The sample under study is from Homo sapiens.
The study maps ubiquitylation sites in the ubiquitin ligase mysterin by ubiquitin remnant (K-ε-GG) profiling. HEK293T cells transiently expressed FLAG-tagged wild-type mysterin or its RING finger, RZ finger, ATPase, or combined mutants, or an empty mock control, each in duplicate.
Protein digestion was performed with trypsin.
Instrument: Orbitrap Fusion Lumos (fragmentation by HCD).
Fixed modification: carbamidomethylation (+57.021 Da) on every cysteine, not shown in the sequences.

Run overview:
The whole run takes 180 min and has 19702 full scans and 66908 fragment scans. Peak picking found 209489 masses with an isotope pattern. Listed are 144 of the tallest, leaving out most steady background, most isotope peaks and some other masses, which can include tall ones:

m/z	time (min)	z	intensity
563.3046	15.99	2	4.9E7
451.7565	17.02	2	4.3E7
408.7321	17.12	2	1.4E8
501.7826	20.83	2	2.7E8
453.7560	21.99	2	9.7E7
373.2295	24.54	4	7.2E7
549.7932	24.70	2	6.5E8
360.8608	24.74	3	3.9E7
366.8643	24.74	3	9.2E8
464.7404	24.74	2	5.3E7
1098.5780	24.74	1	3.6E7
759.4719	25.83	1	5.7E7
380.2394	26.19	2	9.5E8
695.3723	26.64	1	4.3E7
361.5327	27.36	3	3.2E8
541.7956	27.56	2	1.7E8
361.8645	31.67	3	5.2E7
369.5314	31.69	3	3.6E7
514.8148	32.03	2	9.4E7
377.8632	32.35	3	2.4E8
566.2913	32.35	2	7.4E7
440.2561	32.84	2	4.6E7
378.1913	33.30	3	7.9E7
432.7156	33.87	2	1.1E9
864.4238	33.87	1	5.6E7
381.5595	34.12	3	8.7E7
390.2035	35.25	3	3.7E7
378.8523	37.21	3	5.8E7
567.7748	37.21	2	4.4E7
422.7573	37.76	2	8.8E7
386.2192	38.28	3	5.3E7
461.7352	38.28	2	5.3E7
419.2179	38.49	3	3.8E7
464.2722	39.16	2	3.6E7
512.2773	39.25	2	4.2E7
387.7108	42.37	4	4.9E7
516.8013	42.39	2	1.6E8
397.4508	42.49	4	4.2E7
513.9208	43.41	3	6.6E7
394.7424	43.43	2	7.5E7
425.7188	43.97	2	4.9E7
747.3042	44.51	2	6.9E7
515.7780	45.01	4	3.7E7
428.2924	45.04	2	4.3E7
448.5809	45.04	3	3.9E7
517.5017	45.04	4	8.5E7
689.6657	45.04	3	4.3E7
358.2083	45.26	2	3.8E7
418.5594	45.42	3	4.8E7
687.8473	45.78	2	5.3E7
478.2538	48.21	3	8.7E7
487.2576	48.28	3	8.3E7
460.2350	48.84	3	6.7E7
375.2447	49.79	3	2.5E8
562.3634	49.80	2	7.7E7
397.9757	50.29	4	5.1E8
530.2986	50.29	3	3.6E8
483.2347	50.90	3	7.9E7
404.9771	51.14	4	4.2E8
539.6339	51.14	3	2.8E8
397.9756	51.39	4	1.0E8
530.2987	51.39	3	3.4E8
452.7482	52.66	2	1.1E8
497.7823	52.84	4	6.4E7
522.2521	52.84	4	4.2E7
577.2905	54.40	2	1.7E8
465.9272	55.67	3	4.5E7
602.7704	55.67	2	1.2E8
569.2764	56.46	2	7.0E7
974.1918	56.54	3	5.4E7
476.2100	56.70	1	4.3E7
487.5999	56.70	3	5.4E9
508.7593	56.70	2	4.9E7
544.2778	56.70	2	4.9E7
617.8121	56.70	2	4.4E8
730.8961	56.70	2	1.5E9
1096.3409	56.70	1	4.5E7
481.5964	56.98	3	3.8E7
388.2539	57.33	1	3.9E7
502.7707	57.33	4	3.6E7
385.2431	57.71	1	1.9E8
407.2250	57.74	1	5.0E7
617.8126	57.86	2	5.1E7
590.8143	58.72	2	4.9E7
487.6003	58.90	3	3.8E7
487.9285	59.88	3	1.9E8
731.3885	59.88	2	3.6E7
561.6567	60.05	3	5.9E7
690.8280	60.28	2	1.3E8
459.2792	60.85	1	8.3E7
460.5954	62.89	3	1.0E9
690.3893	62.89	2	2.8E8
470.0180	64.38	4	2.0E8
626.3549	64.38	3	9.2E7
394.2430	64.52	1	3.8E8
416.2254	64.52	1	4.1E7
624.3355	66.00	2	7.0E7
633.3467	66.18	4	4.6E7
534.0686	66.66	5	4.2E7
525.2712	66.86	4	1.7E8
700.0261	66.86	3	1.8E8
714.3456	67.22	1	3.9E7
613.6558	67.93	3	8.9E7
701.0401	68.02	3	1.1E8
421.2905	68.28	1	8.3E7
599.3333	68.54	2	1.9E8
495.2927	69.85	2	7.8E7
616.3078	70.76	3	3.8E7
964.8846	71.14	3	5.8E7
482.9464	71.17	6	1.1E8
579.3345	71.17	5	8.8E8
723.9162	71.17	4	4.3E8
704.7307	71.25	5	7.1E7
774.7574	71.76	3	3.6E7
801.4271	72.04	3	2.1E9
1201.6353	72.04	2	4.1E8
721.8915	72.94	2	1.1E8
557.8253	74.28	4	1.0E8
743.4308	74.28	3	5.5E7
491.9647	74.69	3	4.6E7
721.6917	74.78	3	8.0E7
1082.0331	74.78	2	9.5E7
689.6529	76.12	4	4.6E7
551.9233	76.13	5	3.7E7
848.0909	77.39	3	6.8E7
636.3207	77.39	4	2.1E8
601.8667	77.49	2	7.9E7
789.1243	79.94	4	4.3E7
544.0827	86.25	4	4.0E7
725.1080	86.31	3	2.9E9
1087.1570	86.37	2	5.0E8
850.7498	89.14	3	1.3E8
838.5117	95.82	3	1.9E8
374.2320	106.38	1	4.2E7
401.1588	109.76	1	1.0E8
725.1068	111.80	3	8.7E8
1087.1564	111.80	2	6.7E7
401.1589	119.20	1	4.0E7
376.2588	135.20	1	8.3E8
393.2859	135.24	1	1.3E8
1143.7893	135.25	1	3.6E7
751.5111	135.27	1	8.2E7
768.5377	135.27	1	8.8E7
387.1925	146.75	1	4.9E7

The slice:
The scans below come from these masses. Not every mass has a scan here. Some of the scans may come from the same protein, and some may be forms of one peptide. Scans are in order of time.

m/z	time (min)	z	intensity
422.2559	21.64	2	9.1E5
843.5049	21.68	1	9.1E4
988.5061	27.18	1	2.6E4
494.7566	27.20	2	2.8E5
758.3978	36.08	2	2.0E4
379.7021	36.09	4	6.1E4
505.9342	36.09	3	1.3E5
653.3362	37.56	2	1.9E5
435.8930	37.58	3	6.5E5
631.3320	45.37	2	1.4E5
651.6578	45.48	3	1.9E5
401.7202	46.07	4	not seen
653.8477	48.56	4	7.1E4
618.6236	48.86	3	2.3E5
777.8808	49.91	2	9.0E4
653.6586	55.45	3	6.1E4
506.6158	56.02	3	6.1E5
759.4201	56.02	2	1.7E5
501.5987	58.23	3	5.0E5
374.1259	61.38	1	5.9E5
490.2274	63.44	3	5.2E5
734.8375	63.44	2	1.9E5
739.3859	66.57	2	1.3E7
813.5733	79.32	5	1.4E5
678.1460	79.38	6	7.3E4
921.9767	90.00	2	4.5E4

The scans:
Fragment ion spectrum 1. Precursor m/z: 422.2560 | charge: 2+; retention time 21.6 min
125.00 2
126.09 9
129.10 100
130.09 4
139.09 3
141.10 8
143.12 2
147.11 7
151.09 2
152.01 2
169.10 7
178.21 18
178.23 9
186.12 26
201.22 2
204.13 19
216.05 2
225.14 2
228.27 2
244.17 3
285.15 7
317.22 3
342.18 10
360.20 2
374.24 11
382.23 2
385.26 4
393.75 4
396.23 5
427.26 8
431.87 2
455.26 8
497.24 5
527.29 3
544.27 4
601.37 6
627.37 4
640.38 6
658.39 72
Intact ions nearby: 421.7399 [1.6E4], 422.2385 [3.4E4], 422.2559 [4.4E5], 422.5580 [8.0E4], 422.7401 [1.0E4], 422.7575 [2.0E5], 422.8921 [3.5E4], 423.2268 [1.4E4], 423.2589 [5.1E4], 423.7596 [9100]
Proposed sequence: K(+114.04)AVGGLGK
Estimated confidence: confident, 99%
Competing matches: -
From: Dermcidin (DCD, P81605), a common contaminant
Assigned peaks:
129.10 → y1-H2O
130.09 → y1-NH3
147.11 → y1
186.12 → y2-H2O
204.13 → y2
317.22 → y3
374.24 → y4
385.26 → a3
396.23 → b3-NH3
527.29 → b5
601.37 → y7
640.38 → b6

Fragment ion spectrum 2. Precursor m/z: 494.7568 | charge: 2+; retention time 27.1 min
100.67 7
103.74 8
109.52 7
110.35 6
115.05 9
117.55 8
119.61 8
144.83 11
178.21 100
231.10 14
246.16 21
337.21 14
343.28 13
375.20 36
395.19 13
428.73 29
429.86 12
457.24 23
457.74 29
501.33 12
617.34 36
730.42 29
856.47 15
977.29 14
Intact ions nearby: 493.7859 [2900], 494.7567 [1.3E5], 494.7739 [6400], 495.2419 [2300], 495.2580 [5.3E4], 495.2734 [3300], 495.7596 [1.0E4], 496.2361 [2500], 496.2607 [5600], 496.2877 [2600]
Proposed sequence: EELK(+114.04)EAR
Estimated confidence: confident, 98%
Competing matches: -
From: Lamin-B2 (LMNB2, Q03252) (or a close relative)
Assigned peaks:
231.10 → a2
246.16 → y2
375.20 → y3
617.34 → y4
730.42 → y5

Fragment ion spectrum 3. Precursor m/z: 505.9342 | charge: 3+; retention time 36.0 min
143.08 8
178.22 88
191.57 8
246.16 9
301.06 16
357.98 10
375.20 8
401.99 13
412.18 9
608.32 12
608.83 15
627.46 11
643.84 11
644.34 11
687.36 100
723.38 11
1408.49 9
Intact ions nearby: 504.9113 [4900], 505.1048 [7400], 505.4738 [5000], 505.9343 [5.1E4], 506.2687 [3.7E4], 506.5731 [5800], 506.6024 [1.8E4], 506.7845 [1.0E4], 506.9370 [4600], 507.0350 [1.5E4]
Proposed sequence: AASAAREELK(+114.04)EAR
Estimated confidence: fairly confident, 90%
Competing matches: -
From: Lamin-B2 (LMNB2, Q03252)
Assigned peaks:
143.08 → b2
246.16 → y2
375.20 → y3
608.32 → y9++
608.83 → y9++ M+1
643.84 → y10++
644.34 → y10++ M+1
687.36 → y11++

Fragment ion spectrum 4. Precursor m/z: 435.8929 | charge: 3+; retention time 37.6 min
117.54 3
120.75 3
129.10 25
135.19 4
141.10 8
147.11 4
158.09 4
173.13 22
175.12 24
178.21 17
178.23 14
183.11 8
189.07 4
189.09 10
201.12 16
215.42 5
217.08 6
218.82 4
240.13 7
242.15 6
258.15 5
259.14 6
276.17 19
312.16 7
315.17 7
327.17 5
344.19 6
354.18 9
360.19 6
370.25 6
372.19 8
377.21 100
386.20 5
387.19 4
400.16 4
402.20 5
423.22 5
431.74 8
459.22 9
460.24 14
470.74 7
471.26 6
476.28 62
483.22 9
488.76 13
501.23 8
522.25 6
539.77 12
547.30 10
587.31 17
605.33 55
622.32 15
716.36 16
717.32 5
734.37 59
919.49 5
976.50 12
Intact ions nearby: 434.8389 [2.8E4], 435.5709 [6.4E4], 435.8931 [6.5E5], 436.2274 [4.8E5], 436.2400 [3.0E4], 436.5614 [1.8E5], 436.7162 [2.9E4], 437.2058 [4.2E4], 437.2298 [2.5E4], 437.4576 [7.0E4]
Proposed sequence: ISEK(+114.04)EEVTTR
Estimated confidence: confident, 99%
Competing matches: -
From: Lamin-B2 (LMNB2, Q03252)
Assigned peaks:
158.09 → y1-NH3
173.13 → a2
175.12 → y1
183.11 → b2-H2O
189.09 → int. SE-CO
201.12 → b2
217.08 → int. SE
259.14 → y2-NH3
276.17 → y2
312.16 → b3-H2O
344.19 → int. EK(+114.04)-CO
354.18 → int. EK(+114.04)-H2O
360.19 → y3-NH3
372.19 → int. EK(+114.04)
377.21 → y3
459.22 → int. SEK(+114.04)
476.28 → y4
483.22 → int. EK(+114.04)E-H2O
488.76 → y7++
501.23 → int. EK(+114.04)E
587.31 → y5-H2O
605.33 → y5
716.36 → y6-H2O
734.37 → y6
976.50 → y7

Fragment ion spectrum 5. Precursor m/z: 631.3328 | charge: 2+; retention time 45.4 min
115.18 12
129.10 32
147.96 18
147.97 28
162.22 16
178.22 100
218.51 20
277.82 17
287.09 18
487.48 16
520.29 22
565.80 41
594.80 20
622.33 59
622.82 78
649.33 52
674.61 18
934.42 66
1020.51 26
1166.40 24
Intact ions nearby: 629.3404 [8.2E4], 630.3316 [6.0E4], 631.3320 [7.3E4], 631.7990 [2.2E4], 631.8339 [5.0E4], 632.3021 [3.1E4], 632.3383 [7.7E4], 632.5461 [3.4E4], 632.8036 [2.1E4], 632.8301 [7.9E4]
Proposed sequence: QLEK(+114.04)ETLMR
Estimated confidence: fairly confident, 90%
Competing matches: -
From: Lamin-B2 (LMNB2, Q03252)
Assigned peaks:
520.29 → y4
622.33 → precursor-H2O++
622.82 → precursor-NH3++
649.33 → y5
1020.51 → y7

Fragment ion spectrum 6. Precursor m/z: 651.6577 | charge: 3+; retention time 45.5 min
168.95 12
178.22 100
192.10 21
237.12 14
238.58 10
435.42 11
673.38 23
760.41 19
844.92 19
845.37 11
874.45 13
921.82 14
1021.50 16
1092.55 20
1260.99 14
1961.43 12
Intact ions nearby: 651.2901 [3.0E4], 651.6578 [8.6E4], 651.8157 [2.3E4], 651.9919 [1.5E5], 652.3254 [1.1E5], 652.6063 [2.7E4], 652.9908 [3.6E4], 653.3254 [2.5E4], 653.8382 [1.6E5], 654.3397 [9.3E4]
Proposed sequence: YTPSQQGVAFNSGAK(+114.04)QR
Estimated confidence: fairly confident, 90%
Competing matches: -
From: SNW domain-containing protein 1 (SNW1, Q13573)
Assigned peaks:
237.12 → a2
673.38 → y5
760.41 → y6
844.92 → y15++
874.45 → y7
1021.50 → y8
1092.55 → y9

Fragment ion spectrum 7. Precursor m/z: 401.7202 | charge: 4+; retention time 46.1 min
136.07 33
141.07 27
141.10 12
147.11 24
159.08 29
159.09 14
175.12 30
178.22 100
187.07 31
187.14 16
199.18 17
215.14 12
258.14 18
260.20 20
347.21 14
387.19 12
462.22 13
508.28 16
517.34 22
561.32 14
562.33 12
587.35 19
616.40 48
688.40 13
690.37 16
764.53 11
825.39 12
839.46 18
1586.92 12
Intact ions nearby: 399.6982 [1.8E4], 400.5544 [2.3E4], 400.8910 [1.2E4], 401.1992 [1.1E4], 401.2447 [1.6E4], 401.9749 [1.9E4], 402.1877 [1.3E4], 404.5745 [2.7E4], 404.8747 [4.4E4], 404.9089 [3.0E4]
Proposed sequence: no reliable match

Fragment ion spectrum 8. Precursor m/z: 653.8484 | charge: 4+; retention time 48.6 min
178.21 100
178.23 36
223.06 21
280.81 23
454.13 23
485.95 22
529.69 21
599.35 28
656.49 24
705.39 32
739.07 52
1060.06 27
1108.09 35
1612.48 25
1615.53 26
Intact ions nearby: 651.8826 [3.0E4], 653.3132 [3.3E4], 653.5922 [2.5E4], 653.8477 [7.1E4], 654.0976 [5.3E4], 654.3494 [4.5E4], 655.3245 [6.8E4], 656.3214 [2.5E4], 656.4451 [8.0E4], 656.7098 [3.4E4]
Proposed sequence: AQPTPSSSATQSKPTPVK(+114.04)PNYALK
Estimated confidence: doubtful, 35%
Competing matches: AQPTPSSSATQSK(+114.04)PTPVKPNYALK [doubtful, 20%]
Same sequence; the site is what is uncertain.
From: WD repeat-containing protein 5 (WDR5, P61964), if the peptide is right
Assigned peaks (best match):
705.39 → y6
739.07 → y20+++
1060.06 → b20++
1108.09 → y20++

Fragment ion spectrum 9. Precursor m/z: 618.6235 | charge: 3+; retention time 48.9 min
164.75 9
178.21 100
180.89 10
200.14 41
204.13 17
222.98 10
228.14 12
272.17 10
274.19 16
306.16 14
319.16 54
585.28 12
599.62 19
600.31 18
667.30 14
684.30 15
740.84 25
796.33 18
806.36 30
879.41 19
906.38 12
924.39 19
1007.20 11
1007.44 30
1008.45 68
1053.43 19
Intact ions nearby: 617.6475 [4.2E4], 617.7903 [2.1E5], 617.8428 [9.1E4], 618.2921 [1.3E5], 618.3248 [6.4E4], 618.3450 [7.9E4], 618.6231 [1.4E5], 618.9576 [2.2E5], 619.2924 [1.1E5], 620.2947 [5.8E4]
Proposed sequence: K(+114.04)MLDAKEQEMTEMR
Estimated confidence: confident, 99%
Competing matches: -
From: Lamin-B2 (LMNB2, Q03252)
Assigned peaks:
306.16 → y2
585.28 → b9-H2O++
667.30 → y5
684.30 → y11++
740.84 → y12++
796.33 → y6
806.36 → y13++
906.38 → y7-H2O
924.39 → y7
1053.43 → y8

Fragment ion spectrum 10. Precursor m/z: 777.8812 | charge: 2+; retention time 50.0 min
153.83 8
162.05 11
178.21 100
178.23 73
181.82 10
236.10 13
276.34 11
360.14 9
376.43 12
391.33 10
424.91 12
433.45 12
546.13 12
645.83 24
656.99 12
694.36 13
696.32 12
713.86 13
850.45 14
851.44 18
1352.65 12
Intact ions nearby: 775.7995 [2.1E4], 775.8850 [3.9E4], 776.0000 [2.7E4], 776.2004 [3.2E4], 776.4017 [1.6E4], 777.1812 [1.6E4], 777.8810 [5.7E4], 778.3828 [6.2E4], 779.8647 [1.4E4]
Proposed sequence: YTPSQQGVAFNSGAK
Estimated confidence: tentative, 60%
Competing matches: -
From: SNW domain-containing protein 1 (SNW1, Q13573), if the peptide is right
Assigned peaks:
645.83 → y13++
694.36 → y7
850.45 → y9

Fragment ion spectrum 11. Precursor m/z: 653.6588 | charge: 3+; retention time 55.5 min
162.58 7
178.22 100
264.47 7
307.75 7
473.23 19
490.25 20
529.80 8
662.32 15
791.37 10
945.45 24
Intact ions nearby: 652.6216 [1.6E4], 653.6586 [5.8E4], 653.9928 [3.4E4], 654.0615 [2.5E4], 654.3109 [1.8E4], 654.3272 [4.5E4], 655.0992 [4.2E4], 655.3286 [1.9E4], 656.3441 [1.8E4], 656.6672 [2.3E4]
Proposed sequence: ASEGLK(+114.04)SINPGETAPSMR
Estimated confidence: tentative, 60%
Competing matches: -
From: Gamma-secretase subunit APH-1B (APH1B, Q8WW43), if the peptide is right
Assigned peaks:
473.23 → y9++
490.25 → y4
662.32 → y6
791.37 → y7
945.45 → y9

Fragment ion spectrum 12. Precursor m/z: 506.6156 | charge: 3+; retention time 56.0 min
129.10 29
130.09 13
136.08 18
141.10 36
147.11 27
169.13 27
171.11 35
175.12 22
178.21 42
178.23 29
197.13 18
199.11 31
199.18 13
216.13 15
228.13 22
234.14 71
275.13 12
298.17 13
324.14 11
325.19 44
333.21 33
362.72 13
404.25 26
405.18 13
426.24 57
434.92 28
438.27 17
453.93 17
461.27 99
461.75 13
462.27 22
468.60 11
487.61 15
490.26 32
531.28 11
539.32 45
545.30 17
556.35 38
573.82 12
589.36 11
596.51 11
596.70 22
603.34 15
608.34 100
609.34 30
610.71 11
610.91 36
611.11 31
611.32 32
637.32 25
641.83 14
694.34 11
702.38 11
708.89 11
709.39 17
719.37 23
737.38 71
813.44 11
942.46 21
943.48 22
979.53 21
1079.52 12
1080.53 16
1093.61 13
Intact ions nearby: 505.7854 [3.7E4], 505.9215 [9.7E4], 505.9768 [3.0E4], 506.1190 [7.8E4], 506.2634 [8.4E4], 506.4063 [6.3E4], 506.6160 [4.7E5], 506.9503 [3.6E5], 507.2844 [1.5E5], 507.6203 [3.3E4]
Proposed sequence: TPVQIK(+114.04)EFGAVSK
Estimated confidence: confident, 99%
Competing matches: -
From: U3 small nucleolar RNA-associated protein 15 homolog (UTP15, Q8TED0)
Assigned peaks:
129.10 → y1-H2O
130.09 → y1-NH3
147.11 → y1
169.13 → int. PV-CO
171.11 → a2
197.13 → int. PV
199.11 → b2
216.13 → y2-H2O
228.13 → int. VQ
234.14 → y2
298.17 → b3
325.19 → int. PVQ
333.21 → y3
404.25 → y4
405.18 → int. EFGA
426.24 → b4
438.27 → int. PVQI
461.27 → y5
490.26 → y8++
539.32 → b5
608.34 → y6
708.89 → y12++
709.39 → y12++ M+1
719.37 → y7-H2O
737.38 → y7

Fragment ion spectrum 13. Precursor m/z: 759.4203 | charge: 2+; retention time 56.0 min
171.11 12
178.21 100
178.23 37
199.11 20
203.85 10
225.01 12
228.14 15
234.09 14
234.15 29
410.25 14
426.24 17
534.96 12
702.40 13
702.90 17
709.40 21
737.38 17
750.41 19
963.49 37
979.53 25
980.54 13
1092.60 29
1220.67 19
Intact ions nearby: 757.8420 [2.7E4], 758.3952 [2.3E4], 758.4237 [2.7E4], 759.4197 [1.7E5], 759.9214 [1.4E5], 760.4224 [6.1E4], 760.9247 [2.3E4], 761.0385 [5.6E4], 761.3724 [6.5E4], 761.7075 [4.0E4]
Same neutral mass as scan 12, at another charge and at about the same time. Shared peaks include scan 12's b2, b4, y2 and y7.
Proposed sequence: TPVQIK(+114.04)EFGAVSK
Estimated confidence: confident, 99%
Competing matches: -
From: U3 small nucleolar RNA-associated protein 15 homolog (UTP15, Q8TED0)
Assigned peaks:
171.11 → a2
199.11 → b2
228.14 → int. GAV
234.15 → y2
426.24 → b4
737.38 → y7
750.41 → precursor-H2O++
979.53 → y8
1092.60 → y9
1220.67 → y10

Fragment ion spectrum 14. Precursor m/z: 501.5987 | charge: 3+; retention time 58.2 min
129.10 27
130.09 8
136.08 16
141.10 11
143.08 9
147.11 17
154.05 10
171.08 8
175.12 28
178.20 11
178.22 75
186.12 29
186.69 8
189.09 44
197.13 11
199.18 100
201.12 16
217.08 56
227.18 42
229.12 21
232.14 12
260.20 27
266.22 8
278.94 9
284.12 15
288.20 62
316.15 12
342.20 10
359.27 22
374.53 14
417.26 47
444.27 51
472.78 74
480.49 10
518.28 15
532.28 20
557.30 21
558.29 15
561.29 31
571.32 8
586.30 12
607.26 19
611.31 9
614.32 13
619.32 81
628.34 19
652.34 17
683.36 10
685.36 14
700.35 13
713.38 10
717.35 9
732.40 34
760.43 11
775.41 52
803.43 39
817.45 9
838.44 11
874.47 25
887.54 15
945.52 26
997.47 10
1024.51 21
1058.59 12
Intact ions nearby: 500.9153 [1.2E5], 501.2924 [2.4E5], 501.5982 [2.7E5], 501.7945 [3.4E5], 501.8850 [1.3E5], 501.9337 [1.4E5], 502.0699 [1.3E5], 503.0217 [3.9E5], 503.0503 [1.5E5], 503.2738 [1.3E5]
Proposed sequence: SEVELAAALSDK(+114.04)R
Estimated confidence: confident, 99%
Competing matches: -
From: Lamin-B2 (LMNB2, Q03252)
Assigned peaks:
175.12 → y1
189.09 → a2
217.08 → b2
316.15 → b3
342.20 → int. VEL
417.26 → y2
532.28 → y3
558.29 → int. LSDK(+114.04)
611.31 → b6-H2O
619.32 → y4
700.35 → b7
732.40 → y5
803.43 → y6
874.47 → y7
945.52 → y8
1058.59 → y9

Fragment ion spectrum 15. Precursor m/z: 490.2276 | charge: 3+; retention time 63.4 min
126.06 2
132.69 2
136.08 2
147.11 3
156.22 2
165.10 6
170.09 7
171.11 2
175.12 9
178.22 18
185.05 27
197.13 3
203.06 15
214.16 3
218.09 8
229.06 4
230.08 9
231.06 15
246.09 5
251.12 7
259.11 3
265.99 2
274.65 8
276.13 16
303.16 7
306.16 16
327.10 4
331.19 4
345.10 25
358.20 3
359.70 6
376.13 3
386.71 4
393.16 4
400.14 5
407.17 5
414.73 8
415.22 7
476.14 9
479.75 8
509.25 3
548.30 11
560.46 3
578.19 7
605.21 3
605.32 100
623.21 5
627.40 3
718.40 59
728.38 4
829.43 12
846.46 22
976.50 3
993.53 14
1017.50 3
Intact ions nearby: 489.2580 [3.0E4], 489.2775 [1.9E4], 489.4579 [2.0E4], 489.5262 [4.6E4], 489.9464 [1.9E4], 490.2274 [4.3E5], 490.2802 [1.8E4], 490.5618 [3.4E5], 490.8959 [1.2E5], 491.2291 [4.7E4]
Proposed sequence: DDNMFQIGK(+114.04)MR
Estimated confidence: confident, 99%
Competing matches: -
From: Activated RNA polymerase II transcriptional coactivator p15 (SUB1, P53999)
Assigned peaks:
171.11 → int. IG
175.12 → y1
203.06 → a2
218.09 → int. NM-CO
230.08 → int. DN
231.06 → b2
246.09 → int. NM
274.65 → y3++
276.13 → int. FQ
303.16 → y4++
306.16 → y2
327.10 → b3-H2O
345.10 → b3
359.70 → y5++
393.16 → int. NMF
407.17 → int. MFQ
415.22 → y6-NH3++
476.14 → b4
548.30 → y3
605.32 → y4
623.21 → b5
718.40 → y5
829.43 → y6-NH3
846.46 → y6
976.50 → y7-NH3
993.53 → y7

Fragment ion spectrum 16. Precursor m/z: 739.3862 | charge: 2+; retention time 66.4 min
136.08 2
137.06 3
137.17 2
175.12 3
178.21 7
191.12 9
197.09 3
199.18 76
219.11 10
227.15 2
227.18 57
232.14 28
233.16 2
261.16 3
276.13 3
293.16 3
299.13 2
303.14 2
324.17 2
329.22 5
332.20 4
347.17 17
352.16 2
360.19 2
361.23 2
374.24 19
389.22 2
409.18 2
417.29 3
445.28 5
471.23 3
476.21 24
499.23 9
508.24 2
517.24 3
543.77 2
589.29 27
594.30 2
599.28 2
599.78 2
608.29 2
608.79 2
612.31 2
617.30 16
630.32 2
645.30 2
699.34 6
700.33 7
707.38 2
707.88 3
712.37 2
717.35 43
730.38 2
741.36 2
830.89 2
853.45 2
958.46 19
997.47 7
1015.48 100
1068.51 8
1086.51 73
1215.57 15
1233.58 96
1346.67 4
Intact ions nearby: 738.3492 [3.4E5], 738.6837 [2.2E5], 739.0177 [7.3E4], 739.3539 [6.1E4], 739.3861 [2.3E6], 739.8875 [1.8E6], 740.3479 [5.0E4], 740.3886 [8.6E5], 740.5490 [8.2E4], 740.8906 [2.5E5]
Proposed sequence: unassigned

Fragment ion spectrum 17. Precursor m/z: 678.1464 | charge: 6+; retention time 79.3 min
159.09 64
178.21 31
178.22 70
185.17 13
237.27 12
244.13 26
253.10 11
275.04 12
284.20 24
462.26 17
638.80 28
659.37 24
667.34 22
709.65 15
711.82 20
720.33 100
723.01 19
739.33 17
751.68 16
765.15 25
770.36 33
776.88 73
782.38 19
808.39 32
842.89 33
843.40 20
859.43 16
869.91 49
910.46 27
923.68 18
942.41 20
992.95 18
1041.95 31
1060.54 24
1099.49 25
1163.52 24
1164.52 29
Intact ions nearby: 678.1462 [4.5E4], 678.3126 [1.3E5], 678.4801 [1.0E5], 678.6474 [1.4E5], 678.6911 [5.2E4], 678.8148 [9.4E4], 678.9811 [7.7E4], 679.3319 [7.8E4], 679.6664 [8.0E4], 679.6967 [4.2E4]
Proposed sequence: SGVMSEK(+114.04)DHMVTMHDVLDAQWLYDNHKDESYLR
Estimated confidence: fairly confident, 90%
Competing matches: -
From: H/ACA ribonucleoprotein complex subunit DKC1 (DKC1, O60832)
Assigned peaks:
159.09 → immonium W
244.13 → b3
253.10 → int. DH
638.80 → y10++
667.34 → y5
709.65 → b18+++
711.82 → y11-NH3++
720.33 → y11++
776.88 → y12++
782.38 → y6
869.91 → y13++
910.46 → y7
1099.49 → b19++
1163.52 → b20++

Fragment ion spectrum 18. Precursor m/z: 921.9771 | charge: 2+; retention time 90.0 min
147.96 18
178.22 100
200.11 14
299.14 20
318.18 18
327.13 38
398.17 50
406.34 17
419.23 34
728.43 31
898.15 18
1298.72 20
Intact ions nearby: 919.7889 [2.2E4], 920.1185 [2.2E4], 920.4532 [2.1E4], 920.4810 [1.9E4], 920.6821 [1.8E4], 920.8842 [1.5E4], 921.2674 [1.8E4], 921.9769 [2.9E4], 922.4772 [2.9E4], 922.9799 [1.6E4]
Proposed sequence: YYAFPQMITPLVTK(+114.04)G
Estimated confidence: fairly confident, 90%
Competing matches: -
From: Guanidinoacetate N-methyltransferase (GAMT, Q14353)
Assigned peaks:
299.14 → a2
318.18 → y2
327.13 → b2
398.17 → b3
419.23 → y3
728.43 → y6
1298.72 → y11

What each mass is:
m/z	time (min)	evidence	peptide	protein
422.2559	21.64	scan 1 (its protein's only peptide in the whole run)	K(+114.04)AVGGLGK	DCD, a contaminant (rests on one peptide)
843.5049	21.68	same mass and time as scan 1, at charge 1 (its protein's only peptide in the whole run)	K(+114.04)AVGGLGK	DCD, a contaminant (rests on one peptide)
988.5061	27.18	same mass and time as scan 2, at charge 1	EELK(+114.04)EAR	LMNB2 (or a close relative)
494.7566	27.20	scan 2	EELK(+114.04)EAR	LMNB2 (or a close relative)
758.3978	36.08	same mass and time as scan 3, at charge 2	AASAAREELK(+114.04)EAR	LMNB2
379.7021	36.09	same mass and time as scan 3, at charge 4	AASAAREELK(+114.04)EAR	LMNB2
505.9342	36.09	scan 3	AASAAREELK(+114.04)EAR	LMNB2
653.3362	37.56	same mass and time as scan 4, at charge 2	ISEK(+114.04)EEVTTR	LMNB2
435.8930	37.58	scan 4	ISEK(+114.04)EEVTTR	LMNB2
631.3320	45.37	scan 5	QLEK(+114.04)ETLMR	LMNB2
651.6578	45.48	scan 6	YTPSQQGVAFNSGAK(+114.04)QR	SNW1
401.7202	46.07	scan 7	unassigned	-
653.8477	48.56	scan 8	AQPTPSSSATQSKPTPVK(+114.04)PNYALK (only a guess)	WDR5, if the peptide is right
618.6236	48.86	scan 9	K(+114.04)MLDAKEQEMTEMR	LMNB2
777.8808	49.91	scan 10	YTPSQQGVAFNSGAK (uncertain)	SNW1, if the peptide is right
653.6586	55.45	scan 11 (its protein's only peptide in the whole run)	ASEGLK(+114.04)SINPGETAPSMR (uncertain)	APH1B, if the peptide is right (rests on one peptide)
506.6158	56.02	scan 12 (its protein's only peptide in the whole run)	TPVQIK(+114.04)EFGAVSK	UTP15 (rests on one peptide)
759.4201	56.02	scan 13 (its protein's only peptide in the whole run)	TPVQIK(+114.04)EFGAVSK	UTP15 (rests on one peptide)
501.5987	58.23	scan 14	SEVELAAALSDK(+114.04)R	LMNB2
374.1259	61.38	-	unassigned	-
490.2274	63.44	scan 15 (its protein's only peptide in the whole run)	DDNMFQIGK(+114.04)MR	SUB1 (rests on one peptide)
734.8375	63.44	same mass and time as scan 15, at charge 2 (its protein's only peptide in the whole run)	DDNMFQIGK(+114.04)MR	SUB1 (rests on one peptide)
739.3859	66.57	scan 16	unassigned	-
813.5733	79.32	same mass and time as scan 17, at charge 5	SGVMSEK(+114.04)DHMVTMHDVLDAQWLYDNHKDESYLR	DKC1
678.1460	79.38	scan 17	SGVMSEK(+114.04)DHMVTMHDVLDAQWLYDNHKDESYLR	DKC1
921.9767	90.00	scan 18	YYAFPQMITPLVTK(+114.04)G	GAMT

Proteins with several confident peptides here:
- Scans 2, 3, 4, 5, 9 and 14: 6 peptides of Lamin-B2 (LMNB2, Q03252). These scans cover residues 78-87, 159-171, 197-205, 299-311 and 351-364 of its 620 residues. 1 of the peptides could also come from a close relative.